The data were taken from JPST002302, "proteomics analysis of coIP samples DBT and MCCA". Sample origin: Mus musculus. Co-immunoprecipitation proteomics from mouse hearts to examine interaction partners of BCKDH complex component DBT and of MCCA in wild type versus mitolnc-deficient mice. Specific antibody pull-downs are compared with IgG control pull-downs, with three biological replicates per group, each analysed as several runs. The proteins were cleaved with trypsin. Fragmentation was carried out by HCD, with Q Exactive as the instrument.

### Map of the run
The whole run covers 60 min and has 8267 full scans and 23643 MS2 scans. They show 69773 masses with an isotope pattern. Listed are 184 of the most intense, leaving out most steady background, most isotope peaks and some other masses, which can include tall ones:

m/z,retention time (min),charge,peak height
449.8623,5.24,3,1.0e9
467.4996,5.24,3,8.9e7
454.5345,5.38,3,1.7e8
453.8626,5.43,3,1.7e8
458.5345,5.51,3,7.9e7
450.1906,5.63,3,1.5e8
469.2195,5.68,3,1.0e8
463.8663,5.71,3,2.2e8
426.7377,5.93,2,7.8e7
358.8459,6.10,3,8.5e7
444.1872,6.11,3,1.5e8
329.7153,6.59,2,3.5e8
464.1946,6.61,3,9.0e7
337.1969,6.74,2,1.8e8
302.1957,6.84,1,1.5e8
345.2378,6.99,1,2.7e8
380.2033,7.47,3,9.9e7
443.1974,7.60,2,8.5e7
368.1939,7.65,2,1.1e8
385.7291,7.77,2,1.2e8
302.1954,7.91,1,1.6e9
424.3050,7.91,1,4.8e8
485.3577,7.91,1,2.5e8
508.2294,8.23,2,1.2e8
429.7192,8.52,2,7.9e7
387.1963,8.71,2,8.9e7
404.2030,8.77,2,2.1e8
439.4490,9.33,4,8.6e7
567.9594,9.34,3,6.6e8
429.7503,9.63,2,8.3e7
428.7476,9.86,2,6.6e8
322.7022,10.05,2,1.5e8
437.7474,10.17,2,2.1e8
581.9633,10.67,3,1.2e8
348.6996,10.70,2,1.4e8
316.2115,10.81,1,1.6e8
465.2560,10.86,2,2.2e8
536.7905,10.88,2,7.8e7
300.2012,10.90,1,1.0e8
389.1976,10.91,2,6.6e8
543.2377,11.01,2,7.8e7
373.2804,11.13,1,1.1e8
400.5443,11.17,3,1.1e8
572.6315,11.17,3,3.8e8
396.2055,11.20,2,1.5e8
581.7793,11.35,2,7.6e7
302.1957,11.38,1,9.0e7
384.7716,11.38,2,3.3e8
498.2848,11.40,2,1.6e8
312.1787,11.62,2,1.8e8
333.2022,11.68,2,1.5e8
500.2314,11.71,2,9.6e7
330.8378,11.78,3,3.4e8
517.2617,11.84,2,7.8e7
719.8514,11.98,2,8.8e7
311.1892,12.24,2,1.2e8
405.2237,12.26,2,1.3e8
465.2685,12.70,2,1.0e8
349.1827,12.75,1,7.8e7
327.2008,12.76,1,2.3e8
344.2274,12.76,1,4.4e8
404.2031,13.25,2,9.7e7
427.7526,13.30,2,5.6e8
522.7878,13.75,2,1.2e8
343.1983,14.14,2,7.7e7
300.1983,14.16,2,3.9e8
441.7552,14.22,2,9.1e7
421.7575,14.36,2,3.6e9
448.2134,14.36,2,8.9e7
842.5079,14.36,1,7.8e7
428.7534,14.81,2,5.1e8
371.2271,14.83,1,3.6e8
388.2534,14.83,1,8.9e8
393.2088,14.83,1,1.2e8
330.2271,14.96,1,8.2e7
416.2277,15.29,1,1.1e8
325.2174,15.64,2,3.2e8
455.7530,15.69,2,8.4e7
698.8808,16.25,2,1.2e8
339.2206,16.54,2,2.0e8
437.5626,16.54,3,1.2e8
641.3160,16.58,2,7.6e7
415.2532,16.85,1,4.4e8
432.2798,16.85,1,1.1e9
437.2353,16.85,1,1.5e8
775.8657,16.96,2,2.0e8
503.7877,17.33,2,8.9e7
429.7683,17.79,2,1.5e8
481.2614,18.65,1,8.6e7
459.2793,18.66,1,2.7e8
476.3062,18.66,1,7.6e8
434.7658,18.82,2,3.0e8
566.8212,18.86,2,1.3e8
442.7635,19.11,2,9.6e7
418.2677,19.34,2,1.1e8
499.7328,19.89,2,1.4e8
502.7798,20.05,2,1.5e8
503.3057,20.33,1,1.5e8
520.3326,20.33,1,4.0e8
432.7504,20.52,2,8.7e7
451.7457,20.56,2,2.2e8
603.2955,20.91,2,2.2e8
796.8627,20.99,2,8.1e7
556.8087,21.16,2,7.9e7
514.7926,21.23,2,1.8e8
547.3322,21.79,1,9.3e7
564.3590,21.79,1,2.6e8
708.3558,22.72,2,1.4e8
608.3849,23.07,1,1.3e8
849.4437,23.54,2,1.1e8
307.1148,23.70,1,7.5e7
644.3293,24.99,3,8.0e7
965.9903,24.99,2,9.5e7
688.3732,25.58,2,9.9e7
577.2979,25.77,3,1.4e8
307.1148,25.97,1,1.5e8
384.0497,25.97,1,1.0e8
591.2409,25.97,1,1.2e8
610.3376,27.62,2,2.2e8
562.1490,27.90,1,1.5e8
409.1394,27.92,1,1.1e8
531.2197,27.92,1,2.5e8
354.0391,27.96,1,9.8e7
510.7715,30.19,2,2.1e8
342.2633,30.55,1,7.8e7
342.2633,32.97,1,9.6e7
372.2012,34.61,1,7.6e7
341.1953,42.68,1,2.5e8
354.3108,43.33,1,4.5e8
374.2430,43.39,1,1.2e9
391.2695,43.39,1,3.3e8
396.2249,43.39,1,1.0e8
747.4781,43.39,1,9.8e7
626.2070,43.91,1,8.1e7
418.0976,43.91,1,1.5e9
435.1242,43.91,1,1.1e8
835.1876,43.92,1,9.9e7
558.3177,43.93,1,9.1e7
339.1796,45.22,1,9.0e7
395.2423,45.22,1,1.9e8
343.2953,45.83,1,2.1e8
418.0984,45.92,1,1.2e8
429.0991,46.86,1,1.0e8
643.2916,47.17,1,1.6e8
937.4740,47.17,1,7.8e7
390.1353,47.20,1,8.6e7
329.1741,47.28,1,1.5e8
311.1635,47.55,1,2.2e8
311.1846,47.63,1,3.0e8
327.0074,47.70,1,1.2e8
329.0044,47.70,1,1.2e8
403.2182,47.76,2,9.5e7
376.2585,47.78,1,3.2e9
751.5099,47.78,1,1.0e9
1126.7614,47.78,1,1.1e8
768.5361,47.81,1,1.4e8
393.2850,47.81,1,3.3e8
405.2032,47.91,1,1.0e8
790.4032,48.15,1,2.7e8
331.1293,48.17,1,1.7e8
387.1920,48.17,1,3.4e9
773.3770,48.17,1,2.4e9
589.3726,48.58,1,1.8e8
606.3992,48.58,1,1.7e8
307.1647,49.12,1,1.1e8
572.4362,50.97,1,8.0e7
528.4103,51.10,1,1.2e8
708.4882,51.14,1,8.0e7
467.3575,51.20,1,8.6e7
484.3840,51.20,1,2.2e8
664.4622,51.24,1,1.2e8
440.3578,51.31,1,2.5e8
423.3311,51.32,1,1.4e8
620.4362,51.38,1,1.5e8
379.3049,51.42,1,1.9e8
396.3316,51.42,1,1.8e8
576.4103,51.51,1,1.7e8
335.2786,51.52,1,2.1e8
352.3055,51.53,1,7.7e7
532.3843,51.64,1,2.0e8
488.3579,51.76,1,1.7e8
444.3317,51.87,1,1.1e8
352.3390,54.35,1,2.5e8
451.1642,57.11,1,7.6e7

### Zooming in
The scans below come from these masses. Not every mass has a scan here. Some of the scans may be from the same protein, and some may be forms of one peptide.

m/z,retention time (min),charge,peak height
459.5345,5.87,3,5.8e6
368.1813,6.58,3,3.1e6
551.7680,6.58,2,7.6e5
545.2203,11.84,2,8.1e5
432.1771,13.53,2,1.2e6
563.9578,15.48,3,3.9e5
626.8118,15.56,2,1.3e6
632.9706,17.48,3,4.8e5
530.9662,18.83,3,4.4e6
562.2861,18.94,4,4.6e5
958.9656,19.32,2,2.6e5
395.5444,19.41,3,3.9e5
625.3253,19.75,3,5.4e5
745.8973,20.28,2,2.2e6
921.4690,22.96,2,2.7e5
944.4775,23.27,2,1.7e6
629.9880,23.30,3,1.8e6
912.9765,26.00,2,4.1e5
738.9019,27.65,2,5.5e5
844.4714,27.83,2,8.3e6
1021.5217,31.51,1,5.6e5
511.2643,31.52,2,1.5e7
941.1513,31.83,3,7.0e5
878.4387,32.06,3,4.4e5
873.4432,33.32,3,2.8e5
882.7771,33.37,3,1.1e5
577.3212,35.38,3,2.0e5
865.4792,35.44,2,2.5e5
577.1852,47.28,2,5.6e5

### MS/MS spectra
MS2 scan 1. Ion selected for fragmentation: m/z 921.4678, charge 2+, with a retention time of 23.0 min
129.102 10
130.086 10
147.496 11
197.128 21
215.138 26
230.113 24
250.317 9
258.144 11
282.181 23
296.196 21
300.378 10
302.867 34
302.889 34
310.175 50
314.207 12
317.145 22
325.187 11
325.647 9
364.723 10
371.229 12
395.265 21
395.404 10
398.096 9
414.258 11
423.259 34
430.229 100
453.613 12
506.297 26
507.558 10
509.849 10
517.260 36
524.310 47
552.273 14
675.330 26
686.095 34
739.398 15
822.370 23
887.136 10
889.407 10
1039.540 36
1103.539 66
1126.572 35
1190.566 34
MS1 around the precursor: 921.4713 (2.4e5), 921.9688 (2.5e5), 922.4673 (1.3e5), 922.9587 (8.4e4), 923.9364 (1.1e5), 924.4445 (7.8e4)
Top hit: D(-h2o)IVLTQSPAIM(ox)SASPGEK
Conf.: probable
Not ruled out: none close
Protein: Anti-VIPase light chain variable region (Q8K1F2)
Assignments: 129.102 y1-H2O, 130.086 y1-NH3, 197.128 int. LT-H2O, 215.138 int. LT, 230.113 int. TQ, 258.144 y2-H2O, 282.181 a3, 296.196 int. VLT-H2O, 310.175 b3, 314.207 int. VLT, 317.145 int. TQS, 395.265 a4, 423.259 b4, 430.229 y4, 506.297 b5-H2O, 517.260 y5, 524.310 b5, 552.273 y11++, 675.330 y7, 739.398 b7, 822.370 y8, 1039.540 y11-CH4SO, 1103.539 y11, 1126.572 y12-CH4SO, 1190.566 y12

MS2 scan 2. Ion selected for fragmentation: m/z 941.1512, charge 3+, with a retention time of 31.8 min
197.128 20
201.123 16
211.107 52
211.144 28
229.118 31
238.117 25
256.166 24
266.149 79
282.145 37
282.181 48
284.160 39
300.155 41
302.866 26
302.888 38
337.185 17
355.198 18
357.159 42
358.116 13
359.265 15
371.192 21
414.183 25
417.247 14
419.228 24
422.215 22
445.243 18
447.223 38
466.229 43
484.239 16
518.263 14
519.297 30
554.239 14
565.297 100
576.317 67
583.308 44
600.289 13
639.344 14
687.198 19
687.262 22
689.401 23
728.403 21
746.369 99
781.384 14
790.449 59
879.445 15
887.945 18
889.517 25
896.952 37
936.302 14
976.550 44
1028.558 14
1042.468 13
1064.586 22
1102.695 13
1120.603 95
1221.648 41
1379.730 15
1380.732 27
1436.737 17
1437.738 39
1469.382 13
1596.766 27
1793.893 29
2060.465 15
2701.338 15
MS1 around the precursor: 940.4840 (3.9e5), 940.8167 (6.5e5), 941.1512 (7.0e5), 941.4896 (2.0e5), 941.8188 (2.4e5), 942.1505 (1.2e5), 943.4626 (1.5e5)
Top hit: TTAPSVYPLVPVC(cam)GGTTGSSVTLGC(cam)LVK
Conf.: probable
Not ruled out: none close
Protein: Ig gamma-2A chain C region secreted form (P01864)
Assignments: 266.149 int. PSV-H2O, 284.160 int. PSV, 355.198 int. APSV, 357.159 int. PVC(cam), 359.265 y3, 371.192 b4, 414.183 int. PVC(cam)G, 447.223 int. PSVY, 519.297 y4, 576.317 y5, 689.401 y6, 790.449 y7, 887.945 y18-H2O++, 889.517 y8, 896.952 y18++, 976.550 y9, 1120.603 y11, 1221.648 y12, 1379.730 y14, 1436.737 y15, 1596.766 y16

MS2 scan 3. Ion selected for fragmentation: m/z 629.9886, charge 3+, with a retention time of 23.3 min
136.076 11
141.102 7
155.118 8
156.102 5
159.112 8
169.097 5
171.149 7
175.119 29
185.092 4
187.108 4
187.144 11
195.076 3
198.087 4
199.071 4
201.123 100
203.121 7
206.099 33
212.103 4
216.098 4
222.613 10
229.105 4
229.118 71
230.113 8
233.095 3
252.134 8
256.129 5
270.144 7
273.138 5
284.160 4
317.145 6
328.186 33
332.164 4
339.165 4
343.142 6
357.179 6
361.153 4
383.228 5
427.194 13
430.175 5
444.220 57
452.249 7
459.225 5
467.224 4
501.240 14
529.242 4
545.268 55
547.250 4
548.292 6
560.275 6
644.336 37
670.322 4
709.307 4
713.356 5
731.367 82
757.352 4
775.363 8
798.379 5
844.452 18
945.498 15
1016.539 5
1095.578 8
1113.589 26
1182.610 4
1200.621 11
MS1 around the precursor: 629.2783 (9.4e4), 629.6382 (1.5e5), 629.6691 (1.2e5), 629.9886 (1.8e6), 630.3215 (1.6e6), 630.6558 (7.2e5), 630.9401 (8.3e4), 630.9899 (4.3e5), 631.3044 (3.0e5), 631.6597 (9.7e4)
Top hit: DIVMTQSPATLSVTPGDR
Conf.: confident
Not ruled out: none close
Protein: B2 12-1 anti-human butyrylcholinesterase (BChE) light chain variable region (A0A0M4KPD8)
Assignments: 141.102 int. PA-CO, 159.112 int. SV-CO, 169.097 int. PA, 175.119 y1, 185.092 int. SP, 187.108 int. SV, 198.087 int. QS-H2O, 201.123 a2, 212.103 int. TQ-H2O, 216.098 int. QS, 222.613 y4++, 229.118 b2, 230.113 int. TQ, 233.095 int. MT, 252.134 int. PAT-H2O, 256.129 int. SPA, 270.144 int. PAT, 273.138 y5++, 317.145 int. TQS, 328.186 b3, 332.164 int. VMT, 343.142 int. MTQ-H2O, 357.179 y7-H2O++, 361.153 int. MTQ, 383.228 int. PATL, 427.194 y4-NH3, 444.220 y4, 459.225 b4, 545.268 y5, 548.292 y11-H2O++, 560.275 b5, 644.336 y6, 670.322 b6-H2O, 713.356 y7-H2O, 731.367 y7, 757.352 b7-H2O, 775.363 b7, 844.452 y8, 945.498 y9, 1016.539 y10, 1095.578 y11-H2O, 1113.589 y11, 1182.610 y12-H2O, 1200.621 y12

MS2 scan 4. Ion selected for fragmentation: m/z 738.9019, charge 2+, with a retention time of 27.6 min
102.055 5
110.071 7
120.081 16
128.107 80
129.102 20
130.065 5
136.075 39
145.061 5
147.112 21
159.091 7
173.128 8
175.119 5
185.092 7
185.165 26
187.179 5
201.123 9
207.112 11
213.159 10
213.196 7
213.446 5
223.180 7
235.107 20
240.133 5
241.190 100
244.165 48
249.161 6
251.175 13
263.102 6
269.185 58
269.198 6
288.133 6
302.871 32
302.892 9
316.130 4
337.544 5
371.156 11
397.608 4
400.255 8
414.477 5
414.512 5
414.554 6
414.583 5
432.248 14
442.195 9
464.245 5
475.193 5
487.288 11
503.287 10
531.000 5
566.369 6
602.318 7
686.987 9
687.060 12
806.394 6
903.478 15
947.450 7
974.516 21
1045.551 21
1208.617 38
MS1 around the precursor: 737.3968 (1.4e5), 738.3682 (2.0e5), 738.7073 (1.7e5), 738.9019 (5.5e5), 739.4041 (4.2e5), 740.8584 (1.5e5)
Top hit: (ac)-LIYAASTLDSGVPK
Conf.: likely
Not ruled out: none close
Protein: Immunoglobulin kappa chain variable 9-124 (Igkv9-124, A0A0G2JDR3), if the peptide is right
Assignments: 128.107 a1, 129.102 y1-H2O, 136.075 Imm-Y, 145.061 int. SG, 147.112 y1, 207.112 int. YA-CO, 235.107 int. YA, 241.190 a2, 244.165 y2, 251.175 b2-H2O, 269.185 b2, 400.255 y4, 432.248 b3, 487.288 y5, 503.287 b4, 602.318 y6, 903.478 y9, 974.516 y10, 1045.551 y11, 1208.617 y12

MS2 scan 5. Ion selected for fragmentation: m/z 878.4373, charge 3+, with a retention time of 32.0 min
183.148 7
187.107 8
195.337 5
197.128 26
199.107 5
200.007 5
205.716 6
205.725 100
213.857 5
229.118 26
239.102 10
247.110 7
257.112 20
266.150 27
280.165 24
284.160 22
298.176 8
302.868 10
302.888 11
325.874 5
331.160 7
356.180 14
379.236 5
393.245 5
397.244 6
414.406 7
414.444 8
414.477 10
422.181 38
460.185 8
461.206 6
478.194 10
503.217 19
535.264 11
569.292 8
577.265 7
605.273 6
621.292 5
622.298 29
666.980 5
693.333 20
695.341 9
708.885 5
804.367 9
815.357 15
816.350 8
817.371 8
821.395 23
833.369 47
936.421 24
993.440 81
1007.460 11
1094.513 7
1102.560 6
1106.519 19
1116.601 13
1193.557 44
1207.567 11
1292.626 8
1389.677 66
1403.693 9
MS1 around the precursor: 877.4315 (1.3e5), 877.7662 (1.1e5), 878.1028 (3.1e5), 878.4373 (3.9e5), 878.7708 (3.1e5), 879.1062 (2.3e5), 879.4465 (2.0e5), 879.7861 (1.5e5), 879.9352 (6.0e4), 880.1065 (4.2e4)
Top hit: SDAVMTQTPLSLPVSLGDQASISC(cam)R
Conf.: probable
Not ruled out: none close
Protein: Immunoglobulin kappa chain variable 1-122 (Igkv1-122, A0A140T8M9)
Assignments: 266.150 int. PVS-H2O, 280.165 int. PLS-H2O, 284.160 int. PVS, 298.176 int. PLS, 331.160 int. TQT, 397.244 int. SLPV, 422.181 y3, 535.264 y4, 569.292 int. PVSLGD, 605.273 y5-NH3, 622.298 y5, 693.333 y6, 695.341 y13++, 804.367 y7-NH3, 816.350 b8-H2O, 821.395 y7, 936.421 y8, 993.440 y9, 1106.519 y10, 1193.557 y11, 1292.626 y12, 1389.677 y13

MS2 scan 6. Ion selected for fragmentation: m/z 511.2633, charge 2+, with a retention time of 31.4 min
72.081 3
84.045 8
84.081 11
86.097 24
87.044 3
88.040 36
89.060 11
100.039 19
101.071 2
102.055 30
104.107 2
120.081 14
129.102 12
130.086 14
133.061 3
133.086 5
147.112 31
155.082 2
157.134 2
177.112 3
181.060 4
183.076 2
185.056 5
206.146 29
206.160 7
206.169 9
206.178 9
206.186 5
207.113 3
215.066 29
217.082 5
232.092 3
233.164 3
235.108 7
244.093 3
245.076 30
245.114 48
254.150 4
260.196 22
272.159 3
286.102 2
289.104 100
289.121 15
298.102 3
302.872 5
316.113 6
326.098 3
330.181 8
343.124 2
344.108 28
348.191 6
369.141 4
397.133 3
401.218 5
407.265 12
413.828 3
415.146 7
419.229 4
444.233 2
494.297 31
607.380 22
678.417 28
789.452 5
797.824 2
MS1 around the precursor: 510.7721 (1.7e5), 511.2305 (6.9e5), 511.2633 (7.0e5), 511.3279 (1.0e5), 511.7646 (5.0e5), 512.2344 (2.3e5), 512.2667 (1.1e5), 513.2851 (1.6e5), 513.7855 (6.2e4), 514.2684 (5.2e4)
Top hit: (+26)-GSDELYAIK
Conf.: probable
Not ruled out: none close
Protein: Protein kinase C gamma type (Prkcg, P63318)
Assignments: 84.045 b1, 84.081 Imm-K-NH3, 86.097 Imm-L/I, 88.040 Imm-D, 102.055 Imm-E, 129.102 y1-H2O, 130.086 y1-NH3, 147.112 y1, 260.196 y2, 286.102 b3, 348.191 int. LYA, 397.133 b4-H2O, 415.146 b4, 494.297 y4, 607.380 y5

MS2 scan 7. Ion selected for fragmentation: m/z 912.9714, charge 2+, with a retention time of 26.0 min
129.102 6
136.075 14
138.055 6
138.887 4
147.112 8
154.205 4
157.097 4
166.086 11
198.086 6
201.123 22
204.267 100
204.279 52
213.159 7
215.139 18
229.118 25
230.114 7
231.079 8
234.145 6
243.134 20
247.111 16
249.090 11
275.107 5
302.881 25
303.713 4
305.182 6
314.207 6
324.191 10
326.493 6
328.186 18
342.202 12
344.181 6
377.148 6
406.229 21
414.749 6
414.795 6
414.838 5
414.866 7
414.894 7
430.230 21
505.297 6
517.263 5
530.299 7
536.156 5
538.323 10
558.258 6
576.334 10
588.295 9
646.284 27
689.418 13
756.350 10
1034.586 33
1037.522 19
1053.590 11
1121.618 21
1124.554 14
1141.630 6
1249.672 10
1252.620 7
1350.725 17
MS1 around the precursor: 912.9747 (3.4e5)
Top hit: DIVM(ox)TQSPTFLAVTASK
Conf.: confident
Not ruled out: none close
Protein: Ig kappa chain V-I region S107A (Igkv7-33, P01632)
Assignments: 129.102 y1-H2O, 147.112 y1, 201.123 a2, 229.118 b2, 234.145 y2, 305.182 y3, 328.186 b3, 377.148 int. M(ox)TQ, 406.229 y4, 505.297 y5, 530.299 int. PTFLA, 558.258 b5-H2O, 576.334 y6, 689.418 y7, 1034.586 y10, 1121.618 y11, 1249.672 y12, 1350.725 y13

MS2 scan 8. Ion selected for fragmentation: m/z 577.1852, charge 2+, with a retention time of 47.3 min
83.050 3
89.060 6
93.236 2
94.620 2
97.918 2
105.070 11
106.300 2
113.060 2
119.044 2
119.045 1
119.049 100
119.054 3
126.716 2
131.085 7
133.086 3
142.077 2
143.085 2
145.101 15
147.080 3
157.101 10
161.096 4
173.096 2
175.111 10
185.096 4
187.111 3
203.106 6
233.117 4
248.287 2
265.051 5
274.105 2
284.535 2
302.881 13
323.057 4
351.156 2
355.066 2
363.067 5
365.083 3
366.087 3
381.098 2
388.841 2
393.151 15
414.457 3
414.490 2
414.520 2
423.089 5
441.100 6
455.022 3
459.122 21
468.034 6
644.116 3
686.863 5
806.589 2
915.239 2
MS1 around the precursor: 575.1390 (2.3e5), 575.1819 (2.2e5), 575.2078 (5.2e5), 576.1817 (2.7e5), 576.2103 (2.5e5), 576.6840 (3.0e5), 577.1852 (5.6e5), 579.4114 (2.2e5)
Top hit: none found

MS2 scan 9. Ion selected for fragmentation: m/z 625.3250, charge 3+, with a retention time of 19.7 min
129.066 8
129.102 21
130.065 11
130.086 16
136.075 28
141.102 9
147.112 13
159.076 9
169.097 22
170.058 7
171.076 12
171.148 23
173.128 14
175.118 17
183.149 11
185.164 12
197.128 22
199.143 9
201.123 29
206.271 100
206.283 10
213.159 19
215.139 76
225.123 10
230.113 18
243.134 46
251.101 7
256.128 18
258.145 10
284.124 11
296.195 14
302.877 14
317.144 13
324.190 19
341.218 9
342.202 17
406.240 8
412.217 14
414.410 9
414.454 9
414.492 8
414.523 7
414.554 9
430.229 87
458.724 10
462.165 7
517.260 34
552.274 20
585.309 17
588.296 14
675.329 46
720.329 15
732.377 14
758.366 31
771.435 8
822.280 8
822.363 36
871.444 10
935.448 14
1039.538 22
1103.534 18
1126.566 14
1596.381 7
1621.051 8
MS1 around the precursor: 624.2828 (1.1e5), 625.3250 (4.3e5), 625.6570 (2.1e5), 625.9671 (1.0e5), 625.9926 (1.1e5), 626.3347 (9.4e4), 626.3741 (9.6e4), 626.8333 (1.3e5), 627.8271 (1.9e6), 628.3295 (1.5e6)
Top hit: not identified

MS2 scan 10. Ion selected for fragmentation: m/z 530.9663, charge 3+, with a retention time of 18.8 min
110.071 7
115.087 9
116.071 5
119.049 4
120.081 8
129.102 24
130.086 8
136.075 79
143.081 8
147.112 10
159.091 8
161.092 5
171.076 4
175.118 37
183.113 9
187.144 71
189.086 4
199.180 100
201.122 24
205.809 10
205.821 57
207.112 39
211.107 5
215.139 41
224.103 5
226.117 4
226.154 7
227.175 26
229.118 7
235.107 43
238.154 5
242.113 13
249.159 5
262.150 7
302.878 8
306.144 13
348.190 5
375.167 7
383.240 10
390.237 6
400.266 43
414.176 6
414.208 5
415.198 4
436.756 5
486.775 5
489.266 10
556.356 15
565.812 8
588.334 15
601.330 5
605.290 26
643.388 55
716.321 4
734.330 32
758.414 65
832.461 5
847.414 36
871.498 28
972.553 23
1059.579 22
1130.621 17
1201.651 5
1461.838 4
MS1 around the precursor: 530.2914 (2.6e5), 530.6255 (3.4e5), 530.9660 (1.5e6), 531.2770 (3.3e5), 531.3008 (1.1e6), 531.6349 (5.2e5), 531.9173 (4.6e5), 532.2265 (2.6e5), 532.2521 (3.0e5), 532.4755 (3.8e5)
Top hit: LIYAASTLDSGVPKR
Conf.: confident
Not ruled out: none close
Protein: Immunoglobulin kappa chain variable 9-124 (Igkv9-124, A0A0G2JDR3)
Assignments: 115.087 int. AA-CO, 136.075 Imm-Y, 143.081 int. AA, 161.092 int. ST-CO, 171.076 int. ST-H2O, 175.118 y1, 187.144 int. TL-CO, 189.086 int. ST, 199.180 a2, 201.122 int. LD-CO, 207.112 int. YA-CO, 215.139 int. TL, 226.154 int. PK, 227.175 b2, 229.118 int. LD, 235.107 int. YA, 306.144 int. YAA, 348.190 int. IYA, 383.240 y3-NH3, 390.237 b3, 400.266 y3, 486.775 y9++, 556.356 y5, 565.812 y11++, 601.330 y12++, 643.388 y6, 758.414 y7, 871.498 y8, 972.553 y9, 1059.579 y10, 1130.621 y11, 1201.651 y12

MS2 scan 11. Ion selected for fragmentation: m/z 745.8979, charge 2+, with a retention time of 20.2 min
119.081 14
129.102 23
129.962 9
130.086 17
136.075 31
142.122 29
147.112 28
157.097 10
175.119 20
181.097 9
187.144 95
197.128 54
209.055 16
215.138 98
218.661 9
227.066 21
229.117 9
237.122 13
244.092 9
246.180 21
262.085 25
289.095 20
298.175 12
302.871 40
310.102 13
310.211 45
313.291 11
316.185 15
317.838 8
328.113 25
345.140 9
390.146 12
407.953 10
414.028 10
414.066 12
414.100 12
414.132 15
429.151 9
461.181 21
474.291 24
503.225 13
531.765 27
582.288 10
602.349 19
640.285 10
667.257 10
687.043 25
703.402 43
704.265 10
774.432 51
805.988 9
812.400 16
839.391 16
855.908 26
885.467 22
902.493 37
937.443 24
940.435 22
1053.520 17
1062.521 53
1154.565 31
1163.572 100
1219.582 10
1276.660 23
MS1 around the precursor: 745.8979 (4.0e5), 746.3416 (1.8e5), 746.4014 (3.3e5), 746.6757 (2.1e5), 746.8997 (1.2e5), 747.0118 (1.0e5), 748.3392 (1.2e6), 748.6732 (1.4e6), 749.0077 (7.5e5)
Top hit: ITITC(cam)QATQDIVK
Conf.: confident
Not ruled out: none close
Protein: Immunoglobulin kappa variable 14-130 (Igkv14-130, A0A0G2JF45)
Assignments: 129.102 y1-H2O, 130.086 y1-NH3, 147.112 y1, 187.144 a2, 197.128 b2-H2O, 215.138 b2, 229.117 int. DI, 244.092 int. QD, 246.180 y2, 262.085 int. TC(cam), 289.095 int. C(cam)Q, 298.175 int. TIT-H2O, 310.211 b3-H2O, 316.185 int. TIT, 345.140 int. TQD, 390.146 int. TC(cam)Q, 461.181 int. TC(cam)QA, 474.291 y4, 503.225 int. ITC(cam)Q, 531.765 y9++, 582.288 y10++, 602.349 y5, 703.402 y6, 774.432 y7, 885.467 y8-NH3, 902.493 y8, 1062.521 y9, 1163.572 y10, 1276.660 y11

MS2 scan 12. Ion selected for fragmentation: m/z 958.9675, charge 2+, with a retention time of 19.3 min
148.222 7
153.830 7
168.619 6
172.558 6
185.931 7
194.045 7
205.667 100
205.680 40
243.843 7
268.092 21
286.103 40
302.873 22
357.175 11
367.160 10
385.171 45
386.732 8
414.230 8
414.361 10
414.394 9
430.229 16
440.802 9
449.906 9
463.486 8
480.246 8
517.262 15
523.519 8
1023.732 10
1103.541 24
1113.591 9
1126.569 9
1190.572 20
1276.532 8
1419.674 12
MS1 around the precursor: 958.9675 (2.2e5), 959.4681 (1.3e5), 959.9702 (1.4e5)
Top hit: (ac)-ENVLTQSPAIM(ox)SASPGEK
Conf.: probable
Not ruled out: none close
Protein: a variant or close relative of Anti-VIPase light chain variable region (Q8K1F2)
Assignments: 268.092 b2-H2O, 286.103 b2, 357.175 a3, 367.160 b3-H2O, 385.171 b3, 430.229 y4, 480.246 b4-H2O, 517.262 y5, 1103.541 y11, 1126.569 y12-CH4SO, 1190.572 y12, 1419.674 y14

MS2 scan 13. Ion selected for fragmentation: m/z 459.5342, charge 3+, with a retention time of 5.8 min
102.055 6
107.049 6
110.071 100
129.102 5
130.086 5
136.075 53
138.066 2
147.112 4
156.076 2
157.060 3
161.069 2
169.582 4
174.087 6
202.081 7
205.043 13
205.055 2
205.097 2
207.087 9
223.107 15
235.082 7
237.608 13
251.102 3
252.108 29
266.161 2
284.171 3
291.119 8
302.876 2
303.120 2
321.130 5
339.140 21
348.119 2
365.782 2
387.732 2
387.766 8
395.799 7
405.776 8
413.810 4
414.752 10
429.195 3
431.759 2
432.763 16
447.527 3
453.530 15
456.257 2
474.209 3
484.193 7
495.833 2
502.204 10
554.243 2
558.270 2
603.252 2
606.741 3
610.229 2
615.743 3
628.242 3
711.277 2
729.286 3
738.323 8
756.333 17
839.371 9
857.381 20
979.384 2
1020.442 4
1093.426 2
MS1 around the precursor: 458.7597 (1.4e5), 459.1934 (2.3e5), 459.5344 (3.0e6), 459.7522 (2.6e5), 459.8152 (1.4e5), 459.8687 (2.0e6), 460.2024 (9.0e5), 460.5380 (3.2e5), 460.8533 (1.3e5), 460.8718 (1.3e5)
Top hit: unassigned

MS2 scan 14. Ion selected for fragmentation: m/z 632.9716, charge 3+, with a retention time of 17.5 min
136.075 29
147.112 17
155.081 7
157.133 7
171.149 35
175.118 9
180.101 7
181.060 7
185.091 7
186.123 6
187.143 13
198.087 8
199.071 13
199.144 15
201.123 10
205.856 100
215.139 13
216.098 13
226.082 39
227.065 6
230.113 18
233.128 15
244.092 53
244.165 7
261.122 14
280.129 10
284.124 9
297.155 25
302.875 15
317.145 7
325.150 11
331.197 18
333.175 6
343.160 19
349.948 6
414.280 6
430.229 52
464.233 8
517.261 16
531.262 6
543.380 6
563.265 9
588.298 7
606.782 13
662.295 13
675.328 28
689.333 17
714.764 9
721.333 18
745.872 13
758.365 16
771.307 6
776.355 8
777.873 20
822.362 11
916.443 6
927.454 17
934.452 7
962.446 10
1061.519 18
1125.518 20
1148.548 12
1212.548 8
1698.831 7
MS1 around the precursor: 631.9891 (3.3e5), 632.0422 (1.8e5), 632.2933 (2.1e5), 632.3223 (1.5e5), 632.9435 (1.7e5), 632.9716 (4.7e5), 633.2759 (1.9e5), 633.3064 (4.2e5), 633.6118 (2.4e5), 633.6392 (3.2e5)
Top hit: unidentified

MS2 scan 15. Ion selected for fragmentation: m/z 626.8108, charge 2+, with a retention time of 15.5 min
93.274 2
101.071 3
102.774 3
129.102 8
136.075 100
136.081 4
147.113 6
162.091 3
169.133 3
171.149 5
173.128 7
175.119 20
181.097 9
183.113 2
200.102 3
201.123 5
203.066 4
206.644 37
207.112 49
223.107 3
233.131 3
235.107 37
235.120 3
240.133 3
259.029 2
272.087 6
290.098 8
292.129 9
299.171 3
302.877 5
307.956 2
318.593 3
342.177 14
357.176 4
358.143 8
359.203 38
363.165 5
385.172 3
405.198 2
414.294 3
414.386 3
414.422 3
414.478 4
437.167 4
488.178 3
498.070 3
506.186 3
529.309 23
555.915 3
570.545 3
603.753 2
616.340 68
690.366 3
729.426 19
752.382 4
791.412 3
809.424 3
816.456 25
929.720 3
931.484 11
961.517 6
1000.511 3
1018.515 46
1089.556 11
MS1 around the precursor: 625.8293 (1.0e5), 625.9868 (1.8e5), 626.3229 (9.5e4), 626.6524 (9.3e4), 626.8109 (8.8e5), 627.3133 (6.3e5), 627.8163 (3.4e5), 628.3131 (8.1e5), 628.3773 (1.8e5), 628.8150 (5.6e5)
Top hit: YASDSISGIPSR
Conf.: confident
Not ruled out: none close
Protein: Immunoglobulin kappa variable 5-37 (Igkv5-37, A0A140T8N4)
Assignments: 136.075 Imm-Y, 173.128 int. SI-CO, 175.119 y1, 183.113 int. SI-H2O, 201.123 int. SI, 203.066 int. SD, 207.112 a2, 235.107 b2, 272.087 int. SDS-H2O, 290.098 int. SDS, 342.177 y3-NH3, 359.203 y3, 437.167 b4, 506.186 b5-H2O, 529.309 y5, 616.340 y6, 729.426 y7, 816.456 y8, 931.484 y9, 1000.511 y10-H2O, 1018.515 y10, 1089.556 y11

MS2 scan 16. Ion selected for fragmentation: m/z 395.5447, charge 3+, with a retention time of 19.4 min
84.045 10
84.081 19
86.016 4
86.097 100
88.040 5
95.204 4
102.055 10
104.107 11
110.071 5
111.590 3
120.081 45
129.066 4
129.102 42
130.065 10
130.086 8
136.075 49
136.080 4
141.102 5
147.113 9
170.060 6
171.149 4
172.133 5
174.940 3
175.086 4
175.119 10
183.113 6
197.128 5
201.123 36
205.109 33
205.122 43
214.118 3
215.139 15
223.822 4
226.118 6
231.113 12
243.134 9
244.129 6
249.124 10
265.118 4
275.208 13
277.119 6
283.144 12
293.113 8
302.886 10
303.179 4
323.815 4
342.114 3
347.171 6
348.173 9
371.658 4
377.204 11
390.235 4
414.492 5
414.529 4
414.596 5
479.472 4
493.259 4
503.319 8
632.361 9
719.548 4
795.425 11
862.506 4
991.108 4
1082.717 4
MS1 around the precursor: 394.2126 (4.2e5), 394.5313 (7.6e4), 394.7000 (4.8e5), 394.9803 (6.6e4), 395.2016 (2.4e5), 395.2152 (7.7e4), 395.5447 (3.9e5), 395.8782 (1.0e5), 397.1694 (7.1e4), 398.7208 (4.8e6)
Top hit: IEFYELDKK
Conf.: confident
Not ruled out: none close
Protein: Phosphomannomutase 2 (Pmm2, Q9Z2M7)
Assignments: 84.045 Imm-E-H2O, 84.081 Imm-K-NH3, 86.097 Imm-L/I, 88.040 Imm-D, 102.055 Imm-E, 120.081 Imm-F, 129.102 y1-H2O, 130.086 y1-NH3, 136.075 Imm-Y, 147.113 y1, 215.139 a2, 243.134 b2, 275.208 y2, 390.235 y3, 503.319 y4, 632.361 y5, 795.425 y6

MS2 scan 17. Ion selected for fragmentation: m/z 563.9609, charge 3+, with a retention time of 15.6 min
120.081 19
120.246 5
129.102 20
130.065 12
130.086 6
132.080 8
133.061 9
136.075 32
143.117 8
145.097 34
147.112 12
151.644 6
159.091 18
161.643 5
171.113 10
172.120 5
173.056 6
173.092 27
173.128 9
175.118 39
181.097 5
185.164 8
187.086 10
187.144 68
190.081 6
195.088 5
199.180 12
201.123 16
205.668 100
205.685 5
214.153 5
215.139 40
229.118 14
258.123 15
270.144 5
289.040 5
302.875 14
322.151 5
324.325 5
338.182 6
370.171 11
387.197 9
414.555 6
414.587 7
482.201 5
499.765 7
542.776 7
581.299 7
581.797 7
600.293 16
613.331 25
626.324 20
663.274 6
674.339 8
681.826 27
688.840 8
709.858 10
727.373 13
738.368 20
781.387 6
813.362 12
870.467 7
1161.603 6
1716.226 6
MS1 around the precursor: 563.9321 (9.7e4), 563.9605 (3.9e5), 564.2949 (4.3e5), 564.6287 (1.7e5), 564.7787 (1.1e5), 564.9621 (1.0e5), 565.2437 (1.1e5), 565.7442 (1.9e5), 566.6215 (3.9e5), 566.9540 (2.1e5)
Top hit: TAVAWYQQ(deam)KPGQSPK
Conf.: probable
Not ruled out: TAVAWYQ(deam)QKPGQSPK, unlikely
The site of the modification is ambiguous.
Protein: Immunoglobulin kappa variable 6-13 (Igkv6-13, A0A0G2JGY3)
Assignments for the leading candidate: 129.102 y1-H2O, 130.086 y1-NH3, 136.075 Imm-Y, 145.097 a2, 147.112 y1, 159.091 Imm-W, 173.092 b2, 370.171 int. PGQS, 499.765 y9++, 581.299 y10++, 581.797 y10++ M+1, 613.331 y6, 674.339 y11++, 709.858 y12++, 870.467 y8

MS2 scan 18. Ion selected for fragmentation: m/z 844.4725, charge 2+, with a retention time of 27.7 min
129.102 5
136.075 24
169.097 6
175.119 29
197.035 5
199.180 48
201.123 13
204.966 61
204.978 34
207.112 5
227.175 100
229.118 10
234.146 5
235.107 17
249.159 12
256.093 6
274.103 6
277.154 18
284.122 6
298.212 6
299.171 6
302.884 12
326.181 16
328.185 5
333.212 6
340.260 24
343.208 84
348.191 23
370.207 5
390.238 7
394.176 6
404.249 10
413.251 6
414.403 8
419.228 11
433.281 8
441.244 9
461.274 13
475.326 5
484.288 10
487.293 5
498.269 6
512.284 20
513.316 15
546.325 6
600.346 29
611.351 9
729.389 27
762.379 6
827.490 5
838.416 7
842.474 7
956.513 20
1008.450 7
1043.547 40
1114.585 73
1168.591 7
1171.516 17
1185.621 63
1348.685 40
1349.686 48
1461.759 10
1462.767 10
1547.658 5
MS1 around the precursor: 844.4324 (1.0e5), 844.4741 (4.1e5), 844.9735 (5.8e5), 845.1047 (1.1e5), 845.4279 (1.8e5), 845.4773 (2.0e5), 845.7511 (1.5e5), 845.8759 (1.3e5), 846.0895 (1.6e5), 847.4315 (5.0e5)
Top hit: LLIYAASNLESGIPAR
Conf.: confident
Not ruled out: none close
Protein: Ig kappa chain V-III region CBPC 101 (P01664)
Assignments: 136.075 Imm-Y, 169.097 int. PA, 175.119 y1, 199.180 a2, 207.112 int. YA-CO, 227.175 b2, 235.107 int. YA, 249.159 int. IY-CO, 256.093 int. ESG-H2O, 274.103 int. ESG, 277.154 int. IY, 326.181 y3-NH3, 340.260 b3, 343.208 y3, 348.191 int. IYA, 390.238 int. LIY, 419.228 int. IYAA, 461.274 int. LIYA, 513.316 y5, 600.346 y6, 729.389 y7, 842.474 y8, 956.513 y9, 1043.547 y10, 1114.585 y11, 1168.591 y12-NH3, 1185.621 y12, 1348.685 y13, 1349.686 y13 M+1, 1461.759 y14, 1462.767 y14 M+1

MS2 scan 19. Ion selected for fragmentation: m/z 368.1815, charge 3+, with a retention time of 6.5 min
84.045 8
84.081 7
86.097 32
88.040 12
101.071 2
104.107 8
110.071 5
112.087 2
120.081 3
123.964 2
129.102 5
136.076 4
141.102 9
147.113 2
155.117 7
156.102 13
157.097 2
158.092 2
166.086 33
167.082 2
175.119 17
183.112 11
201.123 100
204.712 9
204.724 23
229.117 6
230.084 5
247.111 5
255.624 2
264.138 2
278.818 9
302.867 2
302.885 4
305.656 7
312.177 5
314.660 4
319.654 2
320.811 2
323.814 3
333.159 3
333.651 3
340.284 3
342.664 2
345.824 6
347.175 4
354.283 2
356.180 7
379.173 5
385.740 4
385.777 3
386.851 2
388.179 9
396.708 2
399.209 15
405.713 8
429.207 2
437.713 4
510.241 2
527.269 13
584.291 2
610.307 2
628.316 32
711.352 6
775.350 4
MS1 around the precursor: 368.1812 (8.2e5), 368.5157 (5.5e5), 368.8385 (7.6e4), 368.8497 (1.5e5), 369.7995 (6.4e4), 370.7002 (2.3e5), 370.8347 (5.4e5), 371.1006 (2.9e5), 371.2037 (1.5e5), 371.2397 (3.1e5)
Top hit: DIVM(ox)TQSHR
Conf.: confident
Not ruled out: none close
Protein: V(Kappa) gene product (A2NUE7)
Assignments: 84.045 Imm-Q-NH3, 86.097 Imm-L/I, 88.040 a1, 101.071 Imm-Q, 110.071 Imm-H, 112.087 Imm-R-NH3, 158.092 y1-NH3, 175.119 y1, 201.123 a2, 229.117 b2, 247.111 int. VM(ox), 255.624 y4-NH3++, 264.138 y4++, 305.656 y5-H2O++, 312.177 y2, 314.660 y5++, 356.180 y6-CH4SO++, 379.173 y6-H2O++, 388.179 y6++, 399.209 y3, 405.713 y7-CH4SO++, 437.713 y7++, 510.241 y4-NH3, 527.269 y4, 610.307 y5-H2O, 628.316 y5, 711.352 y6-CH4SO, 775.350 y6

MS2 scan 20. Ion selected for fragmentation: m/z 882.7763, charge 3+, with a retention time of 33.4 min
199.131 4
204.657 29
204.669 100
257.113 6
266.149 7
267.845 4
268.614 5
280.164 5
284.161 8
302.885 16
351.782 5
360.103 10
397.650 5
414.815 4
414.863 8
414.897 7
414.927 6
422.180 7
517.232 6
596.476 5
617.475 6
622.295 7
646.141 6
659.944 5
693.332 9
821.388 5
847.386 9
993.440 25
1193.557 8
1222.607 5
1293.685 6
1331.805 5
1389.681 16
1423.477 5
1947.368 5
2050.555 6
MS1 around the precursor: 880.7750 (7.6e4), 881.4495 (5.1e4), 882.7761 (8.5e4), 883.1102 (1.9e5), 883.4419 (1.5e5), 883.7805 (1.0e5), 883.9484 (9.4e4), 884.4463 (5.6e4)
Top hit: (fo)-DILM(ox)TQTPLSLPVSLGDQASISC(cam)R
Conf.: possible
Not ruled out: none close
Protein: Anti-HIV fusion peptide monocolonal anitbody light chain vFP4.01 (A0A2S0DFH4), if the peptide is right
Assignments: 257.113 b2, 266.149 int. PVS-H2O, 284.161 int. PVS, 422.180 y3, 517.232 b4, 622.295 y5, 693.332 y6, 821.388 y7, 847.386 b7, 993.440 y9, 1193.557 y11, 1389.681 y13

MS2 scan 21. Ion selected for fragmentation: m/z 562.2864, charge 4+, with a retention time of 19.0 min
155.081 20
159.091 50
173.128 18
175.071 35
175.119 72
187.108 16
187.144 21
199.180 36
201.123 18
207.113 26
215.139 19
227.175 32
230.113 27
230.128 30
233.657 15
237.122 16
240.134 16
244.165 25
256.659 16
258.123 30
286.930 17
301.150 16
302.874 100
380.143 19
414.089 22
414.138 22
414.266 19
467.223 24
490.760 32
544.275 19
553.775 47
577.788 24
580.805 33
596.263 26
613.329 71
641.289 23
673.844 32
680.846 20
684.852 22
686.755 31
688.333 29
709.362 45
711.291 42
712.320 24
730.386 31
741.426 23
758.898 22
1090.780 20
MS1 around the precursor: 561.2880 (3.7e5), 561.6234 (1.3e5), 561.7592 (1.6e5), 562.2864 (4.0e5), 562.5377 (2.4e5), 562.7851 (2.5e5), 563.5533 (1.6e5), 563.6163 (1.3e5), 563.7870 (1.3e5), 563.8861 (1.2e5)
Top hit: ASQDVGTAVAWYQQKPGQSPK
Conf.: probable
Not ruled out: none close
Protein: Immunoglobulin kappa variable 6-23 (Igkv6-23, A0A140T8N5)
Assignments: 159.091 Imm-W, 230.113 int. GTA, 230.128 y4++, 244.165 y2, 467.223 int. PGQSP, 490.760 y9-NH3++, 580.805 y10++, 613.329 y6, 641.289 b7-H2O, 673.844 y11++, 709.362 y12++, 712.320 b8-H2O, 741.426 y7, 758.898 y13++

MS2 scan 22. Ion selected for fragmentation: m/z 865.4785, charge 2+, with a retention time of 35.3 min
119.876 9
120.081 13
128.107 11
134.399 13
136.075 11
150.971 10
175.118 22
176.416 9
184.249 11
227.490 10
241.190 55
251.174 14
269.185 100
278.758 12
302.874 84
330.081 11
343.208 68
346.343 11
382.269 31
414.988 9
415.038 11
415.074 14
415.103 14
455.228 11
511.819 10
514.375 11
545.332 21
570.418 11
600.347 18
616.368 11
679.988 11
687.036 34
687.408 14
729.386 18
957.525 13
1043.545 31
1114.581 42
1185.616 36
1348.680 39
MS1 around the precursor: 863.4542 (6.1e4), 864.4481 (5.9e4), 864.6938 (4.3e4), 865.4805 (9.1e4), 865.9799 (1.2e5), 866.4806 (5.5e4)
Compared with scan 18, the neutral mass is about 42.01 Da heavier. Shared peaks include scan 18's y1, y3, y6, y7, y10, y11, y12 and y13. Moved by the same mass: that scan's b2 to 269.185, b3 to 382.269.
Top hit: (ac)-LLIYAASNLESGIPAR
Conf.: probable
Not ruled out: none close
Protein: Ig kappa chain V-III region CBPC 101 (P01664)
Assignments: 128.107 a1, 136.075 Imm-Y, 175.118 y1, 241.190 a2, 251.174 b2-H2O, 269.185 b2, 343.208 y3, 382.269 b3, 545.332 b4, 600.347 y6, 616.368 b5, 687.408 b6, 729.386 y7, 1043.545 y10, 1114.581 y11, 1185.616 y12, 1348.680 y13

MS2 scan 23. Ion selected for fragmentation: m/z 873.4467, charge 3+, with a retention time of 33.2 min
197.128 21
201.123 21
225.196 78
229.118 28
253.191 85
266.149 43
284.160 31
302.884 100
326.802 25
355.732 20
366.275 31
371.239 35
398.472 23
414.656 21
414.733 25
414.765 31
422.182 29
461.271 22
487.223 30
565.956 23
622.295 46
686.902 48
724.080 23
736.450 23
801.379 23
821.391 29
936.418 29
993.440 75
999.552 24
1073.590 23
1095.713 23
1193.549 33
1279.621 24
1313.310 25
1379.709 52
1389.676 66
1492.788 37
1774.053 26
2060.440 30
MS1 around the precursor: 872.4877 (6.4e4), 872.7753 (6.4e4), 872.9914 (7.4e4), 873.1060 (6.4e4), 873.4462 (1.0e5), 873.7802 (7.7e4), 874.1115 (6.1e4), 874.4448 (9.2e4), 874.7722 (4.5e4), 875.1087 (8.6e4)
Top hit: DILM(ox)TQTPLSLPVSLGDQASISC(cam)R
Conf.: probable
Not ruled out: none close
Protein: Anti-HIV fusion peptide monocolonal anitbody light chain vFP4.01 (A0A2S0DFH4)
Assignments: 201.123 a2, 229.118 b2, 266.149 int. PVS-H2O, 284.160 int. PVS, 422.182 y3, 622.295 y5, 801.379 b7-H2O, 821.391 y7, 936.418 y8, 993.440 y9, 1193.549 y11, 1389.676 y13

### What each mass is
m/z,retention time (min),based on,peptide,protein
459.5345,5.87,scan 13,unlabelled,-
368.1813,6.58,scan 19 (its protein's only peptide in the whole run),DIVM(ox)TQSHR,V(Kappa) gene product (A2NUE7) (rests on one peptide)
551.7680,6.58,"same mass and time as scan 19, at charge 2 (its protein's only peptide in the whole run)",DIVM(ox)TQSHR,V(Kappa) gene product (A2NUE7) (rests on one peptide)
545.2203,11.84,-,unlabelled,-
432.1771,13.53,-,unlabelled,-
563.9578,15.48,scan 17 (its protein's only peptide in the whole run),TAVAWYQQ(deam)KPGQSPK (site uncertain),Igkv6-13 (rests on one peptide)
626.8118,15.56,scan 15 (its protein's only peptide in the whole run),YASDSISGIPSR,Igkv5-37 (rests on one peptide)
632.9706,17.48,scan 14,unlabelled,-
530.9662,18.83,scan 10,LIYAASTLDSGVPKR,Igkv9-124
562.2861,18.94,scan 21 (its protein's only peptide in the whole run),ASQDVGTAVAWYQQKPGQSPK,Igkv6-23 (rests on one peptide)
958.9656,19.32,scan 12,(ac)-ENVLTQSPAIM(ox)SASPGEK,a variant or close relative of Anti-VIPase light chain variable region (Q8K1F2)
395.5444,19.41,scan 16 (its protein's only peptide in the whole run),IEFYELDKK,Pmm2 (rests on one peptide)
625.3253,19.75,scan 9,unlabelled,-
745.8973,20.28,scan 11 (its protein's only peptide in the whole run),ITITC(cam)QATQDIVK,Igkv14-130 (rests on one peptide)
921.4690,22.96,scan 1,D(-h2o)IVLTQSPAIM(ox)SASPGEK,Anti-VIPase light chain variable region (Q8K1F2)
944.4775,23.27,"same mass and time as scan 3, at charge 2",DIVMTQSPATLSVTPGDR,B2 12-1 anti-human butyrylcholinesterase (BChE) light chain variable region (A0A0M4KPD8)
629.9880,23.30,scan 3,DIVMTQSPATLSVTPGDR,B2 12-1 anti-human butyrylcholinesterase (BChE) light chain variable region (A0A0M4KPD8)
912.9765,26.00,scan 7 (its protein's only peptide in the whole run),DIVM(ox)TQSPTFLAVTASK,Igkv7-33 (rests on one peptide)
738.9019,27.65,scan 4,(ac)-LIYAASTLDSGVPK (uncertain),"Igkv9-124, if the peptide is right"
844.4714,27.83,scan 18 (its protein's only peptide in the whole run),LLIYAASNLESGIPAR,Ig kappa chain V-III region CBPC 101 (P01664) (rests on one peptide)
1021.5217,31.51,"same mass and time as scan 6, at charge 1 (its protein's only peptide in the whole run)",(+26)-GSDELYAIK,Prkcg (rests on one peptide)
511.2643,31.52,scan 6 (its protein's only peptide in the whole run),(+26)-GSDELYAIK,Prkcg (rests on one peptide)
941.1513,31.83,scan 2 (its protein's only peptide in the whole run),TTAPSVYPLVPVC(cam)GGTTGSSVTLGC(cam)LVK,Ig gamma-2A chain C region secreted form (P01864) (rests on one peptide)
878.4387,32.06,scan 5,SDAVMTQTPLSLPVSLGDQASISC(cam)R,Igkv1-122
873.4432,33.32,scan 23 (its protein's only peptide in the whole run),DILM(ox)TQTPLSLPVSLGDQASISC(cam)R,Anti-HIV fusion peptide monocolonal anitbody light chain vFP4.01 (A0A2S0DFH4) (rests on one peptide)
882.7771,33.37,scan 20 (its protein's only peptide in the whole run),(fo)-DILM(ox)TQTPLSLPVSLGDQASISC(cam)R (only a guess),"Anti-HIV fusion peptide monocolonal anitbody light chain vFP4.01 (A0A2S0DFH4), if the peptide is right (rests on one peptide)"
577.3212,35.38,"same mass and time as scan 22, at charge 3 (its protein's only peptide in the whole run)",(ac)-LLIYAASNLESGIPAR,Ig kappa chain V-III region CBPC 101 (P01664) (rests on one peptide)
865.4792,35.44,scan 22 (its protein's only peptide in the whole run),(ac)-LLIYAASNLESGIPAR,Ig kappa chain V-III region CBPC 101 (P01664) (rests on one peptide)
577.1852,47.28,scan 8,unlabelled,-

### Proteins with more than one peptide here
- Scans 1 and 12: 2 peptides of Anti-VIPase light chain variable region (Q8K1F2) or of its close relatives.